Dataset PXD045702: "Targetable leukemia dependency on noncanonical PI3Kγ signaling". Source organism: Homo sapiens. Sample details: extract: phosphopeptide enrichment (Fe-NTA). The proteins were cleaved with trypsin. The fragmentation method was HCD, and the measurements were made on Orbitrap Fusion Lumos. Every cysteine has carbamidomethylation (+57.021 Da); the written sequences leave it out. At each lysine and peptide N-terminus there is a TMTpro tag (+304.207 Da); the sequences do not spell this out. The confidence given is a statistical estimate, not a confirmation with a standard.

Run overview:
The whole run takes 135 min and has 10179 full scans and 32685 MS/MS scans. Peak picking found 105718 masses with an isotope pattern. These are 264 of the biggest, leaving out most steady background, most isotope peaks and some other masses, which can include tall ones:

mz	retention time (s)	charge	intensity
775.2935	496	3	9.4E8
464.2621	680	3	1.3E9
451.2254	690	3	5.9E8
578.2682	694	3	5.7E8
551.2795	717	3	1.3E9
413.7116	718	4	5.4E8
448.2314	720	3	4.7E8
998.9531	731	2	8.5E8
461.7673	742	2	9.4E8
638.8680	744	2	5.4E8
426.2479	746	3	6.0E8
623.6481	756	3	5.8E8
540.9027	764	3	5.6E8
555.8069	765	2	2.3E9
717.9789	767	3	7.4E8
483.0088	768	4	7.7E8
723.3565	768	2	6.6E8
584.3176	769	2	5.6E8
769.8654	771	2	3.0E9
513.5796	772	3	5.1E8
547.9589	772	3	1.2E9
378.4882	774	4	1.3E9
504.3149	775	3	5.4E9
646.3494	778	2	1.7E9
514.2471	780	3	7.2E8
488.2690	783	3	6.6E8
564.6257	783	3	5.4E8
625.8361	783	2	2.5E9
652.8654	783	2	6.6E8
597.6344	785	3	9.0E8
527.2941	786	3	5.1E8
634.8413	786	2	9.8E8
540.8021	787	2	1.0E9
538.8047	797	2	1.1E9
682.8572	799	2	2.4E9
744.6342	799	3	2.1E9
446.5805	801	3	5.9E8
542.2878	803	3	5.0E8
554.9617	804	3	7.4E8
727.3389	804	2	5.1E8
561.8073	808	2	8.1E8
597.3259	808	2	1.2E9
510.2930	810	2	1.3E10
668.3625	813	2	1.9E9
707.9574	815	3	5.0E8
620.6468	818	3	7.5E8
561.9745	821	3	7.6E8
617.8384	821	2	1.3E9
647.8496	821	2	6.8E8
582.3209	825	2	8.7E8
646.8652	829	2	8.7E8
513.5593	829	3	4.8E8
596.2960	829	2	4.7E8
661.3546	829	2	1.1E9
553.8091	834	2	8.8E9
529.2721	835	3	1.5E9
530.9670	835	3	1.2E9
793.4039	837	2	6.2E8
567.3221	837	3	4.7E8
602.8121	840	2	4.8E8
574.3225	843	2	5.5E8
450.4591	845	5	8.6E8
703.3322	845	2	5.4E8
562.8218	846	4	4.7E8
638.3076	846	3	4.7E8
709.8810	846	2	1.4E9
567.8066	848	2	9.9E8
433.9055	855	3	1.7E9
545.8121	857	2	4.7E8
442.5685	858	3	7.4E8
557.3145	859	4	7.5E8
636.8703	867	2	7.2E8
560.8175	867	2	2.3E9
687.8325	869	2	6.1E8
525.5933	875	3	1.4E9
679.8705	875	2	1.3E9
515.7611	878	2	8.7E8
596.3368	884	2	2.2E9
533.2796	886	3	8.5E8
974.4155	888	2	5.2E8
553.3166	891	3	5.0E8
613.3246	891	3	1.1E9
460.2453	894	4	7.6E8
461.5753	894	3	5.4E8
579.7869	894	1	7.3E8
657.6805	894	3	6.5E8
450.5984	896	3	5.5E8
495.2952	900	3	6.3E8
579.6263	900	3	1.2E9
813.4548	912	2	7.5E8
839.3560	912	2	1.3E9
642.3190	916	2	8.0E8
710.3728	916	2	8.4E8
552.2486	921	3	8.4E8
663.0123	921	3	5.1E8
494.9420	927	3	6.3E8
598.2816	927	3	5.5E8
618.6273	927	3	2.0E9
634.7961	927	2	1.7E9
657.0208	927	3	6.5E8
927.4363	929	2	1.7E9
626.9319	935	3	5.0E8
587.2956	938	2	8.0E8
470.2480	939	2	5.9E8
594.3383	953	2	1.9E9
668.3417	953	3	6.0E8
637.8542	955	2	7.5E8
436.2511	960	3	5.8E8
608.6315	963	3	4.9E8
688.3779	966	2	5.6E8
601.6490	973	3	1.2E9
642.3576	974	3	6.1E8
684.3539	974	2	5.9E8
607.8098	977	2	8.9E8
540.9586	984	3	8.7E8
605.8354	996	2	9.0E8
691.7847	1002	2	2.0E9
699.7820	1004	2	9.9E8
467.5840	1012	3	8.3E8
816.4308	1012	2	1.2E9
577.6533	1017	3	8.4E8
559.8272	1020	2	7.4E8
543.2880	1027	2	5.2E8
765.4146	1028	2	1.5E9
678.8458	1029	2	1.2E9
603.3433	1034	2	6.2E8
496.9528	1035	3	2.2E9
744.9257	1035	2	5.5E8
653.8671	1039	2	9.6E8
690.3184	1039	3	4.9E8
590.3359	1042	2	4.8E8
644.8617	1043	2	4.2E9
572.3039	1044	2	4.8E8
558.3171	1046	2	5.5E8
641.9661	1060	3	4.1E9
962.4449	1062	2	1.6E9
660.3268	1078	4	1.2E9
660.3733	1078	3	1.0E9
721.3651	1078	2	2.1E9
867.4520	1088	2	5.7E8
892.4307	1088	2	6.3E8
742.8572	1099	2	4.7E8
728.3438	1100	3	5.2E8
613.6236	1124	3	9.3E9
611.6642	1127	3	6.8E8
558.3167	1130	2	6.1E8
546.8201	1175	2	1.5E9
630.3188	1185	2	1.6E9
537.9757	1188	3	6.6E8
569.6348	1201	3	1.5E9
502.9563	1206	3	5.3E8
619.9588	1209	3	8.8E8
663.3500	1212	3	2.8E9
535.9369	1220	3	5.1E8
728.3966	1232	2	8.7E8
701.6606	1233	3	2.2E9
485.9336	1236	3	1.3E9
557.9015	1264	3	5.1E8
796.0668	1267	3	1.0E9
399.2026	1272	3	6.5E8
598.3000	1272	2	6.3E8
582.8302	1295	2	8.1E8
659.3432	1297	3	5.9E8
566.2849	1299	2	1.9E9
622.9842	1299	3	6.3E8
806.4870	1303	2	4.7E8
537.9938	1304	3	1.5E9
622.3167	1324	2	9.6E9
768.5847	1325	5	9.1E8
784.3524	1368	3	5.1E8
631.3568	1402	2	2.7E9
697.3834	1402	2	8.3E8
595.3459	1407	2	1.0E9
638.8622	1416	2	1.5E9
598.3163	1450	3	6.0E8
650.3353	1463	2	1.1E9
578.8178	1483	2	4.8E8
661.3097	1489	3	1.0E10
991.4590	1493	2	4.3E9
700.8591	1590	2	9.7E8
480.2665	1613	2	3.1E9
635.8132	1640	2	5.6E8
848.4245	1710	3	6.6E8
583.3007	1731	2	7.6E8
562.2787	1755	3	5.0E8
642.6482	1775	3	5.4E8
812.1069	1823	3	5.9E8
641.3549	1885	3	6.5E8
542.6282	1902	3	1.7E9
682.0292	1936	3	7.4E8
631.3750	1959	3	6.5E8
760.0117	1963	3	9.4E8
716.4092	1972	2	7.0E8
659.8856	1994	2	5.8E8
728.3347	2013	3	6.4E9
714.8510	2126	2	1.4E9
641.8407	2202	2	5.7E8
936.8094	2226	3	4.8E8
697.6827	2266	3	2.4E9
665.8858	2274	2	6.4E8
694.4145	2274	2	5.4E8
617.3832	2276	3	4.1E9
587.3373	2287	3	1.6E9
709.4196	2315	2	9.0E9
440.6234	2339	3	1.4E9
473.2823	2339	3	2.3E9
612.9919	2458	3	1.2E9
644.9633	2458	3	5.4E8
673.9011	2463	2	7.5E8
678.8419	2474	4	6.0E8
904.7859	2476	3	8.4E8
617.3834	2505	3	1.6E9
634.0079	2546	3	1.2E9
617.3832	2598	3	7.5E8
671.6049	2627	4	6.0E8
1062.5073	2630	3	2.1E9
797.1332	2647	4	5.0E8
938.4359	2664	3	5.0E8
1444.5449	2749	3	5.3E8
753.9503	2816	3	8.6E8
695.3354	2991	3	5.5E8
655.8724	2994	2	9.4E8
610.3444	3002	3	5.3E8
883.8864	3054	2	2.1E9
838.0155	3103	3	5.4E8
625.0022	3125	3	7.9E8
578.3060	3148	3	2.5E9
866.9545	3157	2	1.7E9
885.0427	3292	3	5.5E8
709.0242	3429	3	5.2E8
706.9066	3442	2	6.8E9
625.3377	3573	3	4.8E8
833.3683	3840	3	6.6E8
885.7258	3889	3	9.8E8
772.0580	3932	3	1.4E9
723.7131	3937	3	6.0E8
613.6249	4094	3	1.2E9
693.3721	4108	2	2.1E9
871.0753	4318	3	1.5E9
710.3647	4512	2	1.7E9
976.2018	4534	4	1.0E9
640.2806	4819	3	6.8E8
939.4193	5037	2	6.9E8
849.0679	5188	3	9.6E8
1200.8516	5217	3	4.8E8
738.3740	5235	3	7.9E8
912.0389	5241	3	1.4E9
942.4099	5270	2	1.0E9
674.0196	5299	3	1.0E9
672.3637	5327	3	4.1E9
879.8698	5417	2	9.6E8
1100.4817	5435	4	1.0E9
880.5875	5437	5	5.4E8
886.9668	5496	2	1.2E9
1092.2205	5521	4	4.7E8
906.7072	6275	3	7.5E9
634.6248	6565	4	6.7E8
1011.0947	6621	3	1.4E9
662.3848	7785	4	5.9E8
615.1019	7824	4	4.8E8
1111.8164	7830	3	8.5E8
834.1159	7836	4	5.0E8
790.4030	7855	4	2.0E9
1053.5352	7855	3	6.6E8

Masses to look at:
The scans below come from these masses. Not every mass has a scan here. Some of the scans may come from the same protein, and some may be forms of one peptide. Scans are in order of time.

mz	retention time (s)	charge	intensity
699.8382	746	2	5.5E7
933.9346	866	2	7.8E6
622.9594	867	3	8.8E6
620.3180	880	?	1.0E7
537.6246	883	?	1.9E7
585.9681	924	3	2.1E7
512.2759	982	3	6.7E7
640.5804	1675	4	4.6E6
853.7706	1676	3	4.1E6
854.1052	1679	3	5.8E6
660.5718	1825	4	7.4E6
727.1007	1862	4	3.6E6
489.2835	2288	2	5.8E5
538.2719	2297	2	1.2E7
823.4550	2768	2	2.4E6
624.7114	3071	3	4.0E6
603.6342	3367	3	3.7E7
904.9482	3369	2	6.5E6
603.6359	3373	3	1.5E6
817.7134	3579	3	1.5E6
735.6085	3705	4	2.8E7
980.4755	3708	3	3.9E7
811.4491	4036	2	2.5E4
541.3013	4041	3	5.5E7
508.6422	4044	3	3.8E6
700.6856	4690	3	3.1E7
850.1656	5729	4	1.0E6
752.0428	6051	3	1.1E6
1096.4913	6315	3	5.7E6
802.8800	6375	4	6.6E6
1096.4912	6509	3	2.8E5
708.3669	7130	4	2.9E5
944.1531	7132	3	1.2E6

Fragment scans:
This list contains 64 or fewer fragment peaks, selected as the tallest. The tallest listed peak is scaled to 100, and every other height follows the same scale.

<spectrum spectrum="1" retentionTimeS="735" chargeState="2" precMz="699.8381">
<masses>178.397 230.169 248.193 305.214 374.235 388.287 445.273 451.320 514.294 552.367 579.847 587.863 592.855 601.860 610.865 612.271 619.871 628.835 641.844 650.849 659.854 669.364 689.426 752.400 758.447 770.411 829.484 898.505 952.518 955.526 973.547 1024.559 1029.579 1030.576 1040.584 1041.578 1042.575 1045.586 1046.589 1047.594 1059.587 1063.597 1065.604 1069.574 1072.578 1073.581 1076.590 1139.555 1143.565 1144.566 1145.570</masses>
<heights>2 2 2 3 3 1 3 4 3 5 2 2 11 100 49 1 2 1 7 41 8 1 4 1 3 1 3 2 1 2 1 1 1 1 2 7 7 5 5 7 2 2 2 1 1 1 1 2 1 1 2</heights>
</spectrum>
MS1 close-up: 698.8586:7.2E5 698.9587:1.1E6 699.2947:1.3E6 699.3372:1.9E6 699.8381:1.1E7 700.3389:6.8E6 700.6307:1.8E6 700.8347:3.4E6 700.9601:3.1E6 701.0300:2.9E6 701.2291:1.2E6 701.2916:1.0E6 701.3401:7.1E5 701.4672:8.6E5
Candidate peptides: unidentified

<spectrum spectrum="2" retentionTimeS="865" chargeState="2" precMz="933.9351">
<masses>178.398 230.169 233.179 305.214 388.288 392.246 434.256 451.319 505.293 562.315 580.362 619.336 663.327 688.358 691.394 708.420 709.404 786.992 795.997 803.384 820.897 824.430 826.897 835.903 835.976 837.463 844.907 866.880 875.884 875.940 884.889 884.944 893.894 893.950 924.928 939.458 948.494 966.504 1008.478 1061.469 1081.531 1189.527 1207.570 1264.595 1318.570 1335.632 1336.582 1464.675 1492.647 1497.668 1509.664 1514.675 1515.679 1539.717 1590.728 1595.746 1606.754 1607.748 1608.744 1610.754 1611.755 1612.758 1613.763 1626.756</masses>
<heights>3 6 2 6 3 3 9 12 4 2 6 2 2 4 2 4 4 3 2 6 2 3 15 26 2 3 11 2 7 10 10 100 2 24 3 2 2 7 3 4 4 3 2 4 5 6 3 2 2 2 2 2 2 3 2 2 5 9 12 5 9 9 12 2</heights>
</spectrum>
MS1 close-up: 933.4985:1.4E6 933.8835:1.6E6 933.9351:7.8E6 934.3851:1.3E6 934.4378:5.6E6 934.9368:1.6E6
Candidate peptides:
  EAGGS(ph)DEEQEK: 99%
Fragment matches: 451.32 is y1 | 580.36 is y2 | 708.42 is y3 | 837.46 is y4 | 966.50 is y5 | 1081.53 is y6 | 434.26 is b1 | 505.29 is b2 | 562.32 is b3 | 619.34 is b4 | 691.39 is y3-17 | 948.49 is y5-18 | 1207.57 is y8-98 | 1264.60 is y9-98 | 1335.63 is y10-98 | 688.36 is b5-98 | 803.38 is b6-98 | 1061.47 is b8-98 | 1189.53 is b9-98 | 1318.57 is b10-98 | 884.94 is precursor-98^2 | 924.93 is precursor-18^2 | 305.21 is tag ion

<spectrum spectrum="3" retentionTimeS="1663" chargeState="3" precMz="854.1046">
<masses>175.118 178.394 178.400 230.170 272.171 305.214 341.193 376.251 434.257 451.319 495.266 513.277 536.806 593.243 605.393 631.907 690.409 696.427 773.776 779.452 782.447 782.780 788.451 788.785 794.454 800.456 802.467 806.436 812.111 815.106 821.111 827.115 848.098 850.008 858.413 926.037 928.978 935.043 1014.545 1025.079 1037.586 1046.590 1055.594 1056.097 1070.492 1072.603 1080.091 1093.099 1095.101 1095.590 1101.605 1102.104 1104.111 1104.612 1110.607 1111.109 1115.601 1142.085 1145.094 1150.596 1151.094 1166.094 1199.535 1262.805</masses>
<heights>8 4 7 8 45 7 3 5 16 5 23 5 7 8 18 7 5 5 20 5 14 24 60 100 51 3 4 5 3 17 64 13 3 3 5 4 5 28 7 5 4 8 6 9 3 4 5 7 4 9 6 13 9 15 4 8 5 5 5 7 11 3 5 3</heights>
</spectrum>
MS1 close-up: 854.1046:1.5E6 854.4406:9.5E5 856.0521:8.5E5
Candidate peptides:
  AGLGSPERPPKTS(ph)PGS(ph)PR isolated at M+1: 85%
  something unlisted: 15%
Fragment matches: 175.12 is y1 | 272.17 is y2 | 593.24 is y5 | 376.25 is b1 | 690.41 is b5 | 1072.60 is b8 | 536.81 is b8^2 | 850.01 is b11^2 | 341.19 is y3-98 | 495.27 is y5-98 | 935.04 is b13-98^2 | 821.11 is precursor-98^3 | 848.10 is precursor-17^3 | 305.21 is tag ion

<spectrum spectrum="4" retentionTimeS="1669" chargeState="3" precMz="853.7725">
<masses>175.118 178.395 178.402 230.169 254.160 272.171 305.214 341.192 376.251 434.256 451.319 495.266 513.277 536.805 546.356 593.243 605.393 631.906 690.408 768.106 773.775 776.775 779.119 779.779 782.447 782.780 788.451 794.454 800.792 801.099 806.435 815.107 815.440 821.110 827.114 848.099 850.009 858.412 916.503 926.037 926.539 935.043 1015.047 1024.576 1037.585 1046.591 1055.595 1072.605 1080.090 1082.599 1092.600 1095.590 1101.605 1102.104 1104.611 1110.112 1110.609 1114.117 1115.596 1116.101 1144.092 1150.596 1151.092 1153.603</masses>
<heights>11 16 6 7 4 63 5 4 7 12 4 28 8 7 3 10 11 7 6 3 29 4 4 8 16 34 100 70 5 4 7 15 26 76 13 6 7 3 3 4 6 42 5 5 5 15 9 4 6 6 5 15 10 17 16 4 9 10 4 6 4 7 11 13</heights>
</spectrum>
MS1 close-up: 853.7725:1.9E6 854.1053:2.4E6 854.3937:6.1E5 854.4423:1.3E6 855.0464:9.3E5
Candidate peptides:
  AGLGSPERPPKTS(ph)PGS(ph)PR: 98%
Fragment matches: 175.12 is y1 | 272.17 is y2 | 593.24 is y5 | 376.25 is b1 | 546.36 is b3 | 690.41 is b5 | 916.50 is b7 | 1072.61 is b8 | 536.81 is b8^2 | 850.01 is b11^2 | 254.16 is y2-18 | 341.19 is y3-98 | 495.27 is y5-98 | 935.04 is b13-98^2 | 821.11 is precursor-98^3 | 848.10 is precursor-17^3 | 305.21 is tag ion

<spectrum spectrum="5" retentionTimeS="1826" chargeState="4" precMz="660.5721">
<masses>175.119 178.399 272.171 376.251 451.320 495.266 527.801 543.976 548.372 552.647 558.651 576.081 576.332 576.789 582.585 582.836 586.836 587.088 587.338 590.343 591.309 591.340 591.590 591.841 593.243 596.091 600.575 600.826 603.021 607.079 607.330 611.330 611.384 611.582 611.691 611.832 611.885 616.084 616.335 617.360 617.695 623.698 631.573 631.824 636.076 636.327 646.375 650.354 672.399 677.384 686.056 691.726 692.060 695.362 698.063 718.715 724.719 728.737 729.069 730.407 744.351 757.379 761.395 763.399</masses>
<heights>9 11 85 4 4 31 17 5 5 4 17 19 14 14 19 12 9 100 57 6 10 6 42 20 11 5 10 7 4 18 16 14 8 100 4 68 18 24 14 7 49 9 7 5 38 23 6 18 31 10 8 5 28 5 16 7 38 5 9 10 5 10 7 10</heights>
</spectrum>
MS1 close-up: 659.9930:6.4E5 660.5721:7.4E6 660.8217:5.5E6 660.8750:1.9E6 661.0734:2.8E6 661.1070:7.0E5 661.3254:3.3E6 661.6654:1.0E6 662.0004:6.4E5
Against scan 4, this peptide measures about 79.96 Da heavier. Shared peaks include scan 4's b1, y1, y2 and y5. Shifted by that mass, divided by the ion's charge: scan 4's b8^2 to 576.79.
Candidate peptides:
  AGLGS(ph)PERPPKTS(ph)PGS(ph)PR: 75%
  AGLGS(ph)PERPPKT(ph)SPGS(ph)PR: 10%
  something unlisted: 15%
The site of the modification is ambiguous.
Fragment matches, assuming the first: 175.12 is y1 | 272.17 is y2 | 593.24 is y5 | 744.35 is y10^2 | 376.25 is b1 | 576.79 is b8^2 | 495.27 is y5-98 | 695.36 is y10-98^2 | 672.40 is b5-98 | 527.80 is b8-98^2 | 576.33 is b9-98^2 | 636.08 is precursor-98^4 | 636.33 is precursor-98^4 13C

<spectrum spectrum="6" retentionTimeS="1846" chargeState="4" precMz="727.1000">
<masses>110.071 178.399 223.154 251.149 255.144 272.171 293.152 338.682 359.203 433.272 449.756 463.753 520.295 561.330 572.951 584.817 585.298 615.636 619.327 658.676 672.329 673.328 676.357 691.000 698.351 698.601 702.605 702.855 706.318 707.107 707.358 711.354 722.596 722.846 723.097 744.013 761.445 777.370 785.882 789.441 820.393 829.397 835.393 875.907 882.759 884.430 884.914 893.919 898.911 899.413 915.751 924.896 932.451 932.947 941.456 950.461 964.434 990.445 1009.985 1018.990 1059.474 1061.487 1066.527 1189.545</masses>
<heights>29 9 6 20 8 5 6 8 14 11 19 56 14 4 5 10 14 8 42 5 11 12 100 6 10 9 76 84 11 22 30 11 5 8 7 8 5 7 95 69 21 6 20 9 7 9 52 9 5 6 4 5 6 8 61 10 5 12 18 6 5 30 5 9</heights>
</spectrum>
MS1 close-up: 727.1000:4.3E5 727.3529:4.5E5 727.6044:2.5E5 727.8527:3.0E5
Candidate peptides:
  QQDLHLES(ph)PQRQPEYSPESPR: 99%
Fragment matches: 272.17 is y2 | 359.20 is y3 | 585.30 is y5 | 293.15 is y5^2 | 672.33 is y6 | 835.39 is y7 | 964.43 is y8 | 1061.49 is y9 | 1189.55 is y10 | 673.33 is y11^2 | 785.88 is y13^2 | 990.45 is y16^2 | 706.32 is y17^3 | 744.01 is y18^3 | 433.27 is b1 | 561.33 is b2 | 676.36 is b3 | 789.44 is b4 | 463.75 is b5^2 | 520.30 is b6^2 | 584.82 is b7^2 | 572.95 is b11^3 | 615.64 is b12^3 | 691.00 is b14^3 | 255.14 is y2-17 | 777.37 is y13-17^2 | 820.39 is y14-98^2 | 884.91 is y15-98^2 | 924.90 is y15-18^2 | 941.46 is y16-98^2 | 1009.99 is y17-98^2 | 1066.53 is y18-98^2 | 619.33 is b8-98^2 | 761.45 is a4 | 702.61 is precursor-98^4 | 722.60 is precursor-18^4 | 722.85 is precursor-17^4 | 223.15 is int LH-28 | 251.15 is int LH | 110.07 is immonium H | 702.86 is precursor-98^4 13C | 723.10 is precursor-17^4 13C

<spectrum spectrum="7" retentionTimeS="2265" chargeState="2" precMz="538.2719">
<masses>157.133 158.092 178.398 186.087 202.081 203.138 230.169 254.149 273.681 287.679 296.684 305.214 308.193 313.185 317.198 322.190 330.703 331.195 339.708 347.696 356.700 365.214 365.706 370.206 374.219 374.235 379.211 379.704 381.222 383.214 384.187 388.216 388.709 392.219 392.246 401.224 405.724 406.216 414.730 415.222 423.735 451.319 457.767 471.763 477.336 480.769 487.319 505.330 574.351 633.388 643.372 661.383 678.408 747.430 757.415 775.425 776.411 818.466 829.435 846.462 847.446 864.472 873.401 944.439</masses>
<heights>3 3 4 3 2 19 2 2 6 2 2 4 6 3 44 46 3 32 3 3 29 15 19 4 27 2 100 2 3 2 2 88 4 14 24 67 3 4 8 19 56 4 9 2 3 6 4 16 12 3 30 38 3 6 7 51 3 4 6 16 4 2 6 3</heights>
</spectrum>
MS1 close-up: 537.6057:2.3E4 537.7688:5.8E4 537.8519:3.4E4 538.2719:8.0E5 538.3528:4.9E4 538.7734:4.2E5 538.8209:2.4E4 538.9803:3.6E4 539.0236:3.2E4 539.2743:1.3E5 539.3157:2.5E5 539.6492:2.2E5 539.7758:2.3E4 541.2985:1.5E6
Candidate peptides:
  SIS(ph)SNAL: 50%
  SISS(ph)NAL: 50%
The site of the modification is ambiguous.
Fragment matches, assuming the first: 203.14 is y2 | 392.25 is b1 | 505.33 is b2 | 873.40 is b5 | 944.44 is b6 | 487.32 is b2-18 | 574.35 is b3-98 | 661.38 is b4-98 | 775.43 is b5-98 | 846.46 is b6-98 | 477.34 is a2 | 305.21 is tag ion

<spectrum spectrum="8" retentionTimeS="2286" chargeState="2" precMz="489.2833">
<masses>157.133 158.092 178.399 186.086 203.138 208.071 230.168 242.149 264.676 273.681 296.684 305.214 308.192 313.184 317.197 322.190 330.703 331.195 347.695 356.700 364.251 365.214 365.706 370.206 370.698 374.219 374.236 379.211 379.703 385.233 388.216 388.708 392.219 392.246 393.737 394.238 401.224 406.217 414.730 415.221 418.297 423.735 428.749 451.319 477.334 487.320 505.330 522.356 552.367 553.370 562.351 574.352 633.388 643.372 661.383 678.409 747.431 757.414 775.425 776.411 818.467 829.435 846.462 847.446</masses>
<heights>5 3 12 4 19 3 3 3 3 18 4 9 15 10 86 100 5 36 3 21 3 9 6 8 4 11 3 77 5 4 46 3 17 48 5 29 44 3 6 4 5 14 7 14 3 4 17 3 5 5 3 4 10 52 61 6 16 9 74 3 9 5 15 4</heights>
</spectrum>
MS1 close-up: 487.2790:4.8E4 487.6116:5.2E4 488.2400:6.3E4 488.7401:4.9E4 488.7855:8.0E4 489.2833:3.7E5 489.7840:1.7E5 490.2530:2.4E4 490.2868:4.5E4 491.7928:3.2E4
Candidate peptides:
  SISS(-h2o)NAL: 65%
  SIS(-h2o)SNAL: 25%
The site of the modification is ambiguous.
Fragment matches, assuming the first: 203.14 is y2 | 392.25 is b1 | 505.33 is b2 | 661.38 is b4 | 775.43 is b5 | 846.46 is b6 | 487.32 is b2-18 | 574.35 is b3-18 | 643.37 is b4-18 | 757.41 is b5-18 | 829.44 is b6-17 | 364.25 is a1 | 477.33 is a2 | 633.39 is a4 | 747.43 is a5 | 818.47 is a6 | 305.21 is tag ion

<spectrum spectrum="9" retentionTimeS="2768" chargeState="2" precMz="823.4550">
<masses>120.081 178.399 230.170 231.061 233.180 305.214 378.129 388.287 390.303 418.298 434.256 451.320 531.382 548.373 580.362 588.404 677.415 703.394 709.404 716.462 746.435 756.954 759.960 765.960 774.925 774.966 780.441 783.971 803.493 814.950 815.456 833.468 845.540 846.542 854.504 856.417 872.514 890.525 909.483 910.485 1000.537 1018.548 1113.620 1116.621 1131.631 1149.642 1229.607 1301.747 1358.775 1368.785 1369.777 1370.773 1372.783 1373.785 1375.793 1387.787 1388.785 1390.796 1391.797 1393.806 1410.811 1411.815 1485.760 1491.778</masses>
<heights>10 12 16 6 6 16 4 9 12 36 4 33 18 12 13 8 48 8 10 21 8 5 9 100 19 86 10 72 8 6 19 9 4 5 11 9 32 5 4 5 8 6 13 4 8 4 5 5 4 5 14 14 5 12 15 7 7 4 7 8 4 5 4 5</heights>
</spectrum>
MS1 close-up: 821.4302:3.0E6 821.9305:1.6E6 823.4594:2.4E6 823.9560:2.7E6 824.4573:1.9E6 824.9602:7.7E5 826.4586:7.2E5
Candidate peptides: no confident match

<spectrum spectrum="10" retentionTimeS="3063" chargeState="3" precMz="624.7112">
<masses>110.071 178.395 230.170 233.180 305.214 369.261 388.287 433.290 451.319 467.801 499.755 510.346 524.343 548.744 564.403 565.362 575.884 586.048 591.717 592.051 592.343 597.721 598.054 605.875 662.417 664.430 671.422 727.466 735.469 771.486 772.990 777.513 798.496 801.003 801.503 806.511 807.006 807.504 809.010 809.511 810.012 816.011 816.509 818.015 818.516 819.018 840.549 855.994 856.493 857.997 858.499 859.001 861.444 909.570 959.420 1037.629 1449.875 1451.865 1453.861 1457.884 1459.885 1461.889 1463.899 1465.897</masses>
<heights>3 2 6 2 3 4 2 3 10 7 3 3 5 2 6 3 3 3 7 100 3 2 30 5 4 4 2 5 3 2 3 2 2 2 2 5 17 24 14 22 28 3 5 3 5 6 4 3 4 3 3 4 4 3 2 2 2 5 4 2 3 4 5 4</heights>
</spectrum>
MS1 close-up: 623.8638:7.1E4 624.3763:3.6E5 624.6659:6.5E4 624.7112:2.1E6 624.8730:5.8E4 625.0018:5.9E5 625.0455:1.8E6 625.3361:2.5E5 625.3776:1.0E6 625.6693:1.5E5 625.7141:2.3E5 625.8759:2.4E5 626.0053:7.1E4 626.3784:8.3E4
Candidate peptides:
  KQS(ph)LYLK: 95%
Fragment matches: 451.32 is y1 | 564.40 is y2 | 727.47 is y3 | 840.55 is y4 | 369.26 is b1^2 | 433.29 is b2^2 | 909.57 is y5-98 | 1037.63 is y6-98 | 467.80 is b3-98^2 | 524.34 is b4-98^2 | 605.88 is b5-98^2 | 662.42 is b6-98^2 | 592.05 is precursor-98^3 | 305.21 is tag ion

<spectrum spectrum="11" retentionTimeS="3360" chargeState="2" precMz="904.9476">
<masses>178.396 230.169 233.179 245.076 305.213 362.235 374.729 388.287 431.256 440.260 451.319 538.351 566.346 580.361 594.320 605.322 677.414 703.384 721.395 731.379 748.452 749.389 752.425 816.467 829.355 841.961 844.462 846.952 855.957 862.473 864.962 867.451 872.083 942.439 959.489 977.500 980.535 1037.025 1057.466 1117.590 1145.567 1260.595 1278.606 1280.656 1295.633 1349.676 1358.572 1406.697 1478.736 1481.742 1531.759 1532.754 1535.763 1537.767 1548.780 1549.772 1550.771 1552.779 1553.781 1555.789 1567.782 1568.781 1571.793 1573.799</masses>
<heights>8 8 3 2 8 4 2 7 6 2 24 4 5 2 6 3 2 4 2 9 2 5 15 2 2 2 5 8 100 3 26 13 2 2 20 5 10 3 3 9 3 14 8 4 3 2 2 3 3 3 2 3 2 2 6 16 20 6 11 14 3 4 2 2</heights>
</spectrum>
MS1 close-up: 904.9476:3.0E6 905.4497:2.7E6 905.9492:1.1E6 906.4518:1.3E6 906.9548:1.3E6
Candidate peptides:
  GS(ph)YHLDWDK: 99%
Fragment matches: 451.32 is y1 | 566.35 is y2 | 752.43 is y3 | 867.45 is y4 | 980.54 is y5 | 1117.59 is y6 | 1280.66 is y7 | 362.24 is b1 | 829.36 is b4 | 942.44 is b5 | 1057.47 is b6 | 1358.57 is b8 | 1349.68 is y8-98 | 431.26 is b2-98 | 594.32 is b3-98 | 731.38 is b4-98 | 844.46 is b5-98 | 959.49 is b6-98 | 1145.57 is b7-98 | 1260.60 is b8-98 | 855.96 is precursor-98^2 | 305.21 is tag ion

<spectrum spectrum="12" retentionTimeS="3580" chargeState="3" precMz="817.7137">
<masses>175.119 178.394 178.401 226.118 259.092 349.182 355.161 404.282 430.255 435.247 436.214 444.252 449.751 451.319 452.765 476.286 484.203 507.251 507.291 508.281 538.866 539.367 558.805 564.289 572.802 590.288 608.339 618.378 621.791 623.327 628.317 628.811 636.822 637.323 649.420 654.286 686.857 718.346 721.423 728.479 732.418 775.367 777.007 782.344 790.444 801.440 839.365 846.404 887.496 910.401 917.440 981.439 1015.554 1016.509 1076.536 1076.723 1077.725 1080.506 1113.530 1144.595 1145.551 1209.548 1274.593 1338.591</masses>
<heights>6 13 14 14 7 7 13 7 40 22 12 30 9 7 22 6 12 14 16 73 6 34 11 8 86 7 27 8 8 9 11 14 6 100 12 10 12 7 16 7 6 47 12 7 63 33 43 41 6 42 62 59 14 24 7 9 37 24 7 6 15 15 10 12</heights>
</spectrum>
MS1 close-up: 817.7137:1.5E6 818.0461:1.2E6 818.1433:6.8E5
Candidate peptides:
  AMTLS(ph)PQEEVAAGQM(ox)ASSSR: 99%
Fragment matches: 175.12 is y1 | 349.18 is y3 | 436.21 is y4 | 507.25 is y5 | 654.29 is y6 | 782.34 is y7 | 839.37 is y8 | 910.40 is y9 | 981.44 is y10 | 1080.51 is y11 | 1209.55 is y12 | 1338.59 is y13 | 507.29 is b2 | 608.34 is b3 | 721.42 is b4 | 1113.53 is b7 | 590.29 is y6-64 | 718.35 is y7-64 | 775.37 is y8-64 | 846.40 is y9-64 | 917.44 is y10-64 | 1016.51 is y11-64 | 1145.55 is y12-64 | 1274.59 is y13-64 | 790.44 is b5-98 | 887.50 is b6-98 | 1015.55 is b7-98 | 1144.60 is b8-98 | 355.16 is int PQE | 484.20 is int PQEE

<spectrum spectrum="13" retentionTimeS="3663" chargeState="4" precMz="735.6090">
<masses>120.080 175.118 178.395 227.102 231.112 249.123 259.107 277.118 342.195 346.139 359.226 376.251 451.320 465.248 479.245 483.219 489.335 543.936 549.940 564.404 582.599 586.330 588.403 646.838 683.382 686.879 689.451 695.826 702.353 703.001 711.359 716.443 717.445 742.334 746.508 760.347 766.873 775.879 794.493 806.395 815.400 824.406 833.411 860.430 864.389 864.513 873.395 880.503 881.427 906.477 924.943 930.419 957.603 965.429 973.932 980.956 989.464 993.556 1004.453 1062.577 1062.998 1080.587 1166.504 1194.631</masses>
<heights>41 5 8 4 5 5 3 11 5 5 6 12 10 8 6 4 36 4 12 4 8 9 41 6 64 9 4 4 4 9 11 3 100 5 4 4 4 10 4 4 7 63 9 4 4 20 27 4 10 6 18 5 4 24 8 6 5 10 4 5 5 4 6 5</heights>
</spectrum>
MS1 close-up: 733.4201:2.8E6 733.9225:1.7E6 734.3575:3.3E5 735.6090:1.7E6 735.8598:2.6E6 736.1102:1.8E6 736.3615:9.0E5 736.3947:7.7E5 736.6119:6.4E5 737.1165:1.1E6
Candidate peptides:
  ALVEFESNPEETREPGS(ph)PPSVQR: 99%
Fragment matches: 175.12 is y1 | 586.33 is y5 | 683.38 is y6 | 342.20 is y6^2 | 1004.45 is y9 | 695.83 is y12^2 | 760.35 is y13^2 | 873.40 is y15^2 | 582.60 is y15^3 | 930.42 is y16^2 | 973.93 is y17^2 | 376.25 is b1 | 489.34 is b2 | 588.40 is b3 | 717.45 is b4 | 864.51 is b5 | 993.56 is b6 | 1080.59 is b7 | 1194.63 is b8 | 906.48 is y9-98 | 646.84 is y12-98^2 | 711.36 is y13-98^2 | 775.88 is y14-98^2 | 824.41 is y15-98^2 | 864.39 is y15-18^2 | 881.43 is y16-98^2 | 924.94 is y17-98^2 | 989.46 is y18-98^2 | 1063.00 is y19-98^2 | 1062.58 is b7-18 | 689.45 is a4 | 227.10 is int PE | 249.12 is int EF-28 | 259.11 is int EF-18 | 277.12 is int EF | 742.33 is int PEETRE | 120.08 is immonium F

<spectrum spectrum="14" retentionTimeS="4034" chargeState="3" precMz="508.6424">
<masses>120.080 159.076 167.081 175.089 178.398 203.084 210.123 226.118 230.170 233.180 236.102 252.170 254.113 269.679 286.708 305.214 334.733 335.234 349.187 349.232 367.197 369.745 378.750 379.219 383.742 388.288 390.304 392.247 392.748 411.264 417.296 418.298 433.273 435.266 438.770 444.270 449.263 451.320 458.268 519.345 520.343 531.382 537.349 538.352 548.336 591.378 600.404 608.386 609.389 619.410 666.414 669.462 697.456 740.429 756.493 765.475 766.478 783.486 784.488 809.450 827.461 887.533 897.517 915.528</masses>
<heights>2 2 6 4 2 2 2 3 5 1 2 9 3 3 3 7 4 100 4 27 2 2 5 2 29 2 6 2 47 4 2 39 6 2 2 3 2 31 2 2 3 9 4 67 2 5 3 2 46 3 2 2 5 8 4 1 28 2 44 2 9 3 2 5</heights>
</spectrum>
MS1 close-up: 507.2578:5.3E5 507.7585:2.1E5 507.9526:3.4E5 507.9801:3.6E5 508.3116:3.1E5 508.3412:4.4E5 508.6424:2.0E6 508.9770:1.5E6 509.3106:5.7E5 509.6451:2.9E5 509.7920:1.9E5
Candidate peptides:
  ILS(-h2o)PSMASK: 90%
Fragment matches: 451.32 is y1 | 538.35 is y2 | 269.68 is y2^2 | 609.39 is y3 | 740.43 is y4 | 827.46 is y5 | 418.30 is b1 | 531.38 is b2 | 600.40 is b3 | 697.46 is b4 | 784.49 is b5 | 915.53 is b6 | 520.34 is y2-18 | 591.38 is y3-18 | 809.45 is y5-18 | 766.48 is b5-18 | 897.52 is b6-18 | 390.30 is a1 | 669.46 is a4 | 756.49 is a5 | 887.53 is a6 | 159.08 is int AS | 167.08 is int S(-h2o)P | 175.09 is int MA-28 | 203.08 is int MA | 236.10 is int S(-h2o)PS-18 | 254.11 is int S(-h2o)PS | 367.20 is int LS(-h2o)PS | 305.21 is tag ion

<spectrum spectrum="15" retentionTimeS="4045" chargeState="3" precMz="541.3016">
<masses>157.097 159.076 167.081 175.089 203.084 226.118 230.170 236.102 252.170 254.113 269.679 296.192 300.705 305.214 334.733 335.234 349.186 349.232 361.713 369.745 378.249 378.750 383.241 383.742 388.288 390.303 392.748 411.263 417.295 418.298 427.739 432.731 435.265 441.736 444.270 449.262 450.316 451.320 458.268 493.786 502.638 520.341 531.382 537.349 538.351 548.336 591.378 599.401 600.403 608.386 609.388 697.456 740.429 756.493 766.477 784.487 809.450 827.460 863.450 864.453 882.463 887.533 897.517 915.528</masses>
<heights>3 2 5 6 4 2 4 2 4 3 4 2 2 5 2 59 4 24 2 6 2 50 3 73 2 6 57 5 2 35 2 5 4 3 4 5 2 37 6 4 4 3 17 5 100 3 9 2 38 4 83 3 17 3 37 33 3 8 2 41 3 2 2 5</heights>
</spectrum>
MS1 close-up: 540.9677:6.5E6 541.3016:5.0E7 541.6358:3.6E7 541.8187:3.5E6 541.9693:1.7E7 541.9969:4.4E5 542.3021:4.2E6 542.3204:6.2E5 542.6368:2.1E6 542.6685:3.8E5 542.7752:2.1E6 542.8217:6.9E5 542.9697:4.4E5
Relative to scan 14, the neutral mass is about 97.98 Da heavier. Shared peaks include that scan's b1, b2, y1, y2, y2^2, y3, y4 and y5. Shifted by that mass: that scan's b5 to 882.46.
Candidate peptides:
  ILS(ph)PSMASK: 99%
Fragment matches: 451.32 is y1 | 538.35 is y2 | 269.68 is y2^2 | 609.39 is y3 | 740.43 is y4 | 827.46 is y5 | 418.30 is b1 | 531.38 is b2 | 882.46 is b5 | 520.34 is y2-18 | 591.38 is y3-18 | 296.19 is y3-18^2 | 361.71 is y4-18^2 | 809.45 is y5-18 | 600.40 is b3-98 | 697.46 is b4-98 | 784.49 is b5-98 | 864.45 is b5-18 | 915.53 is b6-98 | 390.30 is a1 | 159.08 is int AS | 175.09 is int MA-28 | 203.08 is int MA | 305.21 is tag ion

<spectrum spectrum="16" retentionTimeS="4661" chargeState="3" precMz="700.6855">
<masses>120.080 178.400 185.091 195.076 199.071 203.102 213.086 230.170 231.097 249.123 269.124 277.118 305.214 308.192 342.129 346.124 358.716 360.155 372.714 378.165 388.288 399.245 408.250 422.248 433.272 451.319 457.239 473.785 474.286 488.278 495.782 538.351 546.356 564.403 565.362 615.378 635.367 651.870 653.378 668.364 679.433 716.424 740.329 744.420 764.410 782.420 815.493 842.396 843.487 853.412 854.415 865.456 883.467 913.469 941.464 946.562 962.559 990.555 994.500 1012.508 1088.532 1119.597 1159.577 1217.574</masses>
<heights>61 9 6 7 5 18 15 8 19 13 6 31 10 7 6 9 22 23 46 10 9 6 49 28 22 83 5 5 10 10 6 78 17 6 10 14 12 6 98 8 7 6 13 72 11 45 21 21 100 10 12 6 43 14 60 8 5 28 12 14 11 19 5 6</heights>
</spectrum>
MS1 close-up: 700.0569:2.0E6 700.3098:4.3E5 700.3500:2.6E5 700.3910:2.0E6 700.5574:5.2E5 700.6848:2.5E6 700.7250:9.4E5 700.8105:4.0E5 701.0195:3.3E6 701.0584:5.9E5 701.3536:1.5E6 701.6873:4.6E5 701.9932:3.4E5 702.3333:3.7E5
Candidate peptides:
  QLS(ph)EVFETEDSK: 99%
Fragment matches: 451.32 is y1 | 538.35 is y2 | 653.38 is y3 | 782.42 is y4 | 883.47 is y5 | 1012.51 is y6 | 1159.58 is y7 | 433.27 is b1 | 546.36 is b2 | 842.40 is b4 | 941.46 is b5 | 1088.53 is b6 | 1217.57 is b7 | 635.37 is y3-18 | 764.41 is y4-18 | 865.46 is y5-18 | 994.50 is y6-18 | 615.38 is b3-98 | 744.42 is b4-98 | 843.49 is b5-98 | 990.56 is b6-98 | 1119.60 is b7-98 | 913.47 is a5 | 203.10 is int ET-28 | 213.09 is int ET-18 | 231.10 is int ET | 249.12 is int FE-28 | 277.12 is int FE | 346.12 is int TED | 360.16 is int FET-18 | 378.17 is int FET | 120.08 is immonium F | 305.21 is tag ion

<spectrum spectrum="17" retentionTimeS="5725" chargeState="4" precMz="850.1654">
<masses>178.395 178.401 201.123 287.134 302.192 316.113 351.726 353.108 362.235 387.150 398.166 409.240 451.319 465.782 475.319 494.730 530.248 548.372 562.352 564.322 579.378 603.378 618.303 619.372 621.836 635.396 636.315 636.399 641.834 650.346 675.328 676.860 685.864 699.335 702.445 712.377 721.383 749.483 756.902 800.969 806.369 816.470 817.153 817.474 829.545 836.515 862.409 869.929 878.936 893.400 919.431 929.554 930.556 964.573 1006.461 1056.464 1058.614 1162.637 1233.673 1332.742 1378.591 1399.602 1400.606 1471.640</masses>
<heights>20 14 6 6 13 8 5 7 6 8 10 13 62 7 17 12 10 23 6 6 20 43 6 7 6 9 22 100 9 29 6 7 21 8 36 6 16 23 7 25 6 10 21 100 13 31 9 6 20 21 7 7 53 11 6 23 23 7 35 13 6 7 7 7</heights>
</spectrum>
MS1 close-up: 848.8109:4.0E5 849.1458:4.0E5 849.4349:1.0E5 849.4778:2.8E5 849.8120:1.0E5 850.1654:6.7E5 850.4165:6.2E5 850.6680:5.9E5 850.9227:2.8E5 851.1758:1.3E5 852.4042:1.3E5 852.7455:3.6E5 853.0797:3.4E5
Candidate peptides:
  GLQVDLQS(ph)DGAAAEDIVAS(ph)EQSLGQK: 99%
Fragment matches: 451.32 is y1 | 579.38 is y2 | 636.40 is y3 | 749.48 is y4 | 836.52 is y5 | 964.57 is y6 | 362.24 is b1 | 475.32 is b2 | 603.38 is b3 | 702.45 is b4 | 817.47 is b5 | 930.56 is b6 | 1058.61 is b7 | 562.35 is y2-17 | 619.37 is y3-17 | 1162.64 is y8-98 | 1233.67 is y9-98 | 1332.74 is y10-98 | 201.12 is int SL | 316.11 is int AED | 387.15 is int AAED

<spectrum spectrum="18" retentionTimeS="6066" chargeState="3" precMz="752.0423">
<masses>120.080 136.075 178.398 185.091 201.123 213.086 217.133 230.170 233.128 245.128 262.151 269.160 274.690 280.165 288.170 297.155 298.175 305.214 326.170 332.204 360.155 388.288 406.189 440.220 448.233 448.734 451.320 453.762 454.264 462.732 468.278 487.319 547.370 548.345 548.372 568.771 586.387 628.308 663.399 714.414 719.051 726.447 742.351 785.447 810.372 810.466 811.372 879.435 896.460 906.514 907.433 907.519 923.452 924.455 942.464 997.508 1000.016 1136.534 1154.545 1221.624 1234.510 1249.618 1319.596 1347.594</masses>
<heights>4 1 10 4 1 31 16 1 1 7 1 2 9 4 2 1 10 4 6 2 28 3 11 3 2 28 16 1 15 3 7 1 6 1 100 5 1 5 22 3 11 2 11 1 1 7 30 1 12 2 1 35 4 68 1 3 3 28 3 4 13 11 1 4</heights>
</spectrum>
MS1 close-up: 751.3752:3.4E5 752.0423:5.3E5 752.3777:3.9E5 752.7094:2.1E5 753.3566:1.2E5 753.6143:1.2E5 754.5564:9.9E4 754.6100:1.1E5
Candidate peptides:
  YCNS(ph)LPDIPFDPK: 99%
Fragment matches: 451.32 is y1 | 548.37 is y2 | 274.69 is y2^2 | 663.40 is y3 | 332.20 is y3^2 | 810.47 is y4 | 907.52 is y5 | 454.26 is y5^2 | 468.28 is b1 | 628.31 is b2 | 742.35 is b3 | 1234.51 is b7 | 1347.59 is b8 | 811.37 is b4-98 | 924.46 is b5-98 | 1136.53 is b7-98 | 1249.62 is b8-98 | 1319.60 is a8 | 185.09 is int PD-28 | 213.09 is int PD | 217.13 is int PF-28 | 245.13 is int PF | 326.17 is int LPD | 360.16 is int PFD | 120.08 is immonium F | 136.08 is immonium Y | 305.21 is tag ion

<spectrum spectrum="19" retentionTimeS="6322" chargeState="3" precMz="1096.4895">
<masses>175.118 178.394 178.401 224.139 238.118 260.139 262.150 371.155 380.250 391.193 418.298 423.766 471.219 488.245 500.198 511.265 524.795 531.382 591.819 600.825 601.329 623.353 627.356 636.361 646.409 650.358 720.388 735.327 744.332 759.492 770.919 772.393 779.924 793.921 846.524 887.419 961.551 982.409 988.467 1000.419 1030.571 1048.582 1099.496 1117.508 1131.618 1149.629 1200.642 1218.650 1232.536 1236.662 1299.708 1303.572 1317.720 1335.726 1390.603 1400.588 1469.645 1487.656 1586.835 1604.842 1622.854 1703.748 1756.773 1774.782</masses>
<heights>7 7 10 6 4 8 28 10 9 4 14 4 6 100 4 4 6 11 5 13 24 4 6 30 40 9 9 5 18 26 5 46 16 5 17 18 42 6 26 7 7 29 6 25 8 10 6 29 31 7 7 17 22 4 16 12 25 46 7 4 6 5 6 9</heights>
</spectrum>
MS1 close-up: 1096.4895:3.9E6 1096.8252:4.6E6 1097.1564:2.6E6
Candidate peptides:
  LLDLSDSTS(ph)VAS(ph)FPSADETDGNLPESR: 90%
Fragment matches: 175.12 is y1 | 262.15 is y2 | 391.19 is y3 | 488.25 is y4 | 601.33 is y5 | 772.39 is y7 | 887.42 is y8 | 988.47 is y9 | 1117.51 is y10 | 1232.54 is y11 | 1303.57 is y12 | 1390.60 is y13 | 1487.66 is y14 | 744.33 is y14^2 | 418.30 is b1 | 531.38 is b2 | 646.41 is b3 | 759.49 is b4 | 846.52 is b5 | 961.55 is b6 | 1048.58 is b7 | 1149.63 is b8 | 471.22 is y4-17 | 1099.50 is y10-18 | 1469.65 is y14-18 | 735.33 is y14-18^2 | 1703.75 is y16-98 | 1774.78 is y17-98 | 1030.57 is b7-18 | 1131.62 is b8-18 | 1218.65 is b9-98 | 1317.72 is b10-98 | 371.16 is int PSAD | 500.20 is int PSADE

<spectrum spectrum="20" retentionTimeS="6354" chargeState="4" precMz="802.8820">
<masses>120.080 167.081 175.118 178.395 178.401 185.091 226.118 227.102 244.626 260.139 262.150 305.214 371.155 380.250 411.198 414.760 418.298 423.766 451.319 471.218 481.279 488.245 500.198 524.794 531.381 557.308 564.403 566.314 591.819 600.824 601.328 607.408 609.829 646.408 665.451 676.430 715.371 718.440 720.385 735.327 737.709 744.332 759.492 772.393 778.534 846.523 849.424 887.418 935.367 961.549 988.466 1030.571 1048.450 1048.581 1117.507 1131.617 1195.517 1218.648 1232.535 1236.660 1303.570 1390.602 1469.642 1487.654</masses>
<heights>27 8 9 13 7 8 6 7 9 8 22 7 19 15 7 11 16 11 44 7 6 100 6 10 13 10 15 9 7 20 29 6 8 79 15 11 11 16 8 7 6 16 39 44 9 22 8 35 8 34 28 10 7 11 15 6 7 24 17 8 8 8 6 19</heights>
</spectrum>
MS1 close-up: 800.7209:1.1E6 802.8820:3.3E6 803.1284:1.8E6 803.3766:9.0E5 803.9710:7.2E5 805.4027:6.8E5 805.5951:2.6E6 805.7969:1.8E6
Candidate peptides:
  LLDLSDST(ph)SVASFPSADETDGNLPESR isolated at M+1: 40%
  LLDLSDSTSVAS(ph)FPSADETDGNLPESR isolated at M+1: 40%
  LLDLSDSTS(ph)VASFPSADETDGNLPESR isolated at M+1: 20%
The site of the modification is ambiguous.
Fragment matches, assuming the first: 175.12 is y1 | 262.15 is y2 | 488.25 is y4 | 244.63 is y4^2 | 601.33 is y5 | 715.37 is y6 | 772.39 is y7 | 887.42 is y8 | 988.47 is y9 | 1117.51 is y10 | 1232.54 is y11 | 1303.57 is y12 | 1390.60 is y13 | 1487.65 is y14 | 744.33 is y14^2 | 418.30 is b1 | 531.38 is b2 | 646.41 is b3 | 759.49 is b4 | 846.52 is b5 | 961.55 is b6 | 1048.58 is b7 | 471.22 is y4-17 | 1469.64 is y14-18 | 735.33 is y14-18^2 | 1030.57 is b7-18 | 1131.62 is b8-98 | 1218.65 is b9-98 | 167.08 is int PS-18 | 185.09 is int PS | 227.10 is int PE | 371.16 is int PSAD | 500.20 is int PSADE | 120.08 is immonium F | 305.21 is tag ion

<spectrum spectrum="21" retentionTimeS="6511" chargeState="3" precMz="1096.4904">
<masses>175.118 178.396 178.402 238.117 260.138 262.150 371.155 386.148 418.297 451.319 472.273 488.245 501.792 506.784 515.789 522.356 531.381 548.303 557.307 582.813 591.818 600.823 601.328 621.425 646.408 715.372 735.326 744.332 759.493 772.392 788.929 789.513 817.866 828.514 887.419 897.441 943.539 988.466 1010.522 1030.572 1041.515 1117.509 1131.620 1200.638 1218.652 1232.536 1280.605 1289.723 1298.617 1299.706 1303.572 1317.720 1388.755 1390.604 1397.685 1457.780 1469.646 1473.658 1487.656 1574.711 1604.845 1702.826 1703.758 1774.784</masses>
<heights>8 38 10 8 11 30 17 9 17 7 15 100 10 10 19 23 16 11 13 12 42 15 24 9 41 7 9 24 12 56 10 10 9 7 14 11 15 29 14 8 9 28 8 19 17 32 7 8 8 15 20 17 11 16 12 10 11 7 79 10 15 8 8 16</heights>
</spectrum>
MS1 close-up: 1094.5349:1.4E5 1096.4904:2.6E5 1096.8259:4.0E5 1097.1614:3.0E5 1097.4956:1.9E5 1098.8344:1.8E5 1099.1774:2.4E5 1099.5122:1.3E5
The same precursor as scan 19, but 3 min later. A modification may sit on another residue here, which would move the fragments between the two sites. Recurring here: scan 19's y8, y9, y10, y11, y12, y13, y14 and y14^2.
Candidate peptides:
  LLDLS(ph)DSTSVAS(ph)FPSADETDGNLPESR: 99%
Fragment matches: 175.12 is y1 | 262.15 is y2 | 488.25 is y4 | 601.33 is y5 | 715.37 is y6 | 772.39 is y7 | 887.42 is y8 | 988.47 is y9 | 1117.51 is y10 | 1232.54 is y11 | 1303.57 is y12 | 1390.60 is y13 | 1487.66 is y14 | 744.33 is y14^2 | 817.87 is y15^2 | 418.30 is b1 | 531.38 is b2 | 646.41 is b3 | 759.49 is b4 | 1041.52 is b6 | 1469.65 is y14-18 | 735.33 is y14-18^2 | 1703.76 is y16-98 | 1774.78 is y17-98 | 828.51 is b5-98 | 943.54 is b6-98 | 1030.57 is b7-98 | 1131.62 is b8-98 | 1218.65 is b9-98 | 1298.62 is b9-18 | 1317.72 is b10-98 | 1397.69 is b10-18 | 1388.76 is b11-98 | 1702.83 is b13-98 | 371.16 is int PSAD

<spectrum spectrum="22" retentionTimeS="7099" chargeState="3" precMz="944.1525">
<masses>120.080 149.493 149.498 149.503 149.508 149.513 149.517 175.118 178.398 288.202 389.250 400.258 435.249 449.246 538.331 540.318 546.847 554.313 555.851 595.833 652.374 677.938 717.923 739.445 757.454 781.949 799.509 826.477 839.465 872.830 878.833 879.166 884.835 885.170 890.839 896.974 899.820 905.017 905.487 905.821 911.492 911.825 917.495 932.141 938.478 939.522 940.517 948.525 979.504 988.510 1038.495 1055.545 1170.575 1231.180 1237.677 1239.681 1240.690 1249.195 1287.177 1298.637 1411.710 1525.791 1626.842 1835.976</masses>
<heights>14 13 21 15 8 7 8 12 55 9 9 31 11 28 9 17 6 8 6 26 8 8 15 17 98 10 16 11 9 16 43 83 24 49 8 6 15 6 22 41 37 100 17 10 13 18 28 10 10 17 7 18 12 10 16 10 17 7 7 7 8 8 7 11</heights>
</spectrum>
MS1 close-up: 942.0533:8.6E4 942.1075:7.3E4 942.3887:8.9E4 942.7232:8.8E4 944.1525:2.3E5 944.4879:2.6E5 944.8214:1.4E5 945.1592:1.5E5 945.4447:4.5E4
Candidate peptides:
  VLGRS(ph)PLTILQDDNS(ph)PGTLTLR: 98%
Fragment matches: 175.12 is y1 | 288.20 is y2 | 389.25 is y3 | 757.45 is y7 | 1038.50 is y9 | 449.25 is b5^2 | 554.31 is b7^2 | 717.92 is b10^2 | 781.95 is b11^2 | 839.47 is b12^2 | 896.97 is b13^2 | 739.45 is y7-18 | 826.48 is y8-98 | 940.52 is y9-98 | 1055.55 is y10-98 | 1170.58 is y11-98 | 1298.64 is y12-98 | 1411.71 is y13-98 | 1835.98 is y17-98 | 799.51 is b5-98 | 400.26 is b5-98^2 | 555.85 is b8-98^2 | 595.83 is b8-18^2 | 652.37 is b9-18^2 | 905.02 is b14-98^2 | 988.51 is b15-98^2 | 911.49 is precursor-98^3 | 938.48 is precursor-17^3 | 911.83 is precursor-98^3 13C

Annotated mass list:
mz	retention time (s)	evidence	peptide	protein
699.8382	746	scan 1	unassigned	-
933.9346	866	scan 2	EAGGS(ph)DEEQEK	PAF1
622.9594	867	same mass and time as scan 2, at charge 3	EAGGS(ph)DEEQEK	PAF1
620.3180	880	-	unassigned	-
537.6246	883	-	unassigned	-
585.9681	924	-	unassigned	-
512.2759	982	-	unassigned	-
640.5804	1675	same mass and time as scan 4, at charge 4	AGLGSPERPPKTS(ph)PGS(ph)PR	CCDC86
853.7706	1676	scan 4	AGLGSPERPPKTS(ph)PGS(ph)PR	CCDC86
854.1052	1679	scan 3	AGLGSPERPPKTS(ph)PGS(ph)PR isolated at M+1	CCDC86
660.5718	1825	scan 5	AGLGS(ph)PERPPKTS(ph)PGS(ph)PR (uncertain)	CCDC86, if the peptide is right
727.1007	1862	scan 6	QQDLHLES(ph)PQRQPEYSPESPR	CCDC86
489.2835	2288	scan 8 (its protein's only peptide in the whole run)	SISS(-h2o)NAL (site uncertain)	MTMR14 (rests on one peptide)
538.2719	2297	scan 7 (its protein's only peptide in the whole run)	SIS(ph)SNAL (site uncertain)	MTMR14 (rests on one peptide)
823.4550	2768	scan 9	unassigned	-
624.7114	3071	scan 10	KQS(ph)LYLK	TACC3
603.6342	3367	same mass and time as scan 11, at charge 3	GS(ph)YHLDWDK	TACC3
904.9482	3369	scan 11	GS(ph)YHLDWDK	TACC3
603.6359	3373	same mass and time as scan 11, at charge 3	GS(ph)YHLDWDK	TACC3
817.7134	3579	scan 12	AMTLS(ph)PQEEVAAGQM(ox)ASSSR	TACC3
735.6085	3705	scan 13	ALVEFESNPEETREPGS(ph)PPSVQR	CCDC86
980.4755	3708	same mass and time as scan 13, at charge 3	ALVEFESNPEETREPGS(ph)PPSVQR	CCDC86
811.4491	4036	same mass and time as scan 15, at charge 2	ILS(ph)PSMASK	TACC3
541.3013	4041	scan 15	ILS(ph)PSMASK	TACC3
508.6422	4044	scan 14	ILS(-h2o)PSMASK	TACC3
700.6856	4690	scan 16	QLS(ph)EVFETEDSK	CDCA3
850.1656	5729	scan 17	GLQVDLQS(ph)DGAAAEDIVAS(ph)EQSLGQK	MCM4
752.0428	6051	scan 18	YCNS(ph)LPDIPFDPK	PAF1
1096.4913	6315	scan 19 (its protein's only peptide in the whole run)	LLDLSDSTS(ph)VAS(ph)FPSADETDGNLPESR	ROCK1 (rests on one peptide)
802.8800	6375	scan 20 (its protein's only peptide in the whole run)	LLDLSDST(ph)SVASFPSADETDGNLPESR isolated at M+1 (site uncertain)	ROCK1 (rests on one peptide)
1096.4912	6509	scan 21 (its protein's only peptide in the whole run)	LLDLS(ph)DSTSVAS(ph)FPSADETDGNLPESR	ROCK1 (rests on one peptide)
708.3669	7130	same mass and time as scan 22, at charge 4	VLGRS(ph)PLTILQDDNS(ph)PGTLTLR	CDCA3
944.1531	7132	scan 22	VLGRS(ph)PLTILQDDNS(ph)PGTLTLR	CDCA3

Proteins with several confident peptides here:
- Scans 2 and 18: 2 peptides of RNA polymerase II-associated factor 1 homolog (PAF1, Q8N7H5). These scans cover residues 35-47 and 390-400 of its 531 residues.
- Scans 3, 4, 6 and 13: 3 peptides of Coiled-coil domain-containing protein 86 (CCDC86, Q9H6F5). These scans cover residues 31-71 and 95-115 of its 360 residues. Scan 5 may belong here too.
- Scans 10, 11, 12, 14 and 15: 4 peptides of Transforming acidic coiled-coil-containing protein 3 (TACC3, Q9Y6A5). These scans cover residues 69-77, 313-332, 401-409 and 556-562 of its 838 residues.
- Scans 16 and 22: 2 peptides of Cell division cycle-associated protein 3 (CDCA3, Q99618). These scans cover residues 92-103 and 195-216 of its 268 residues.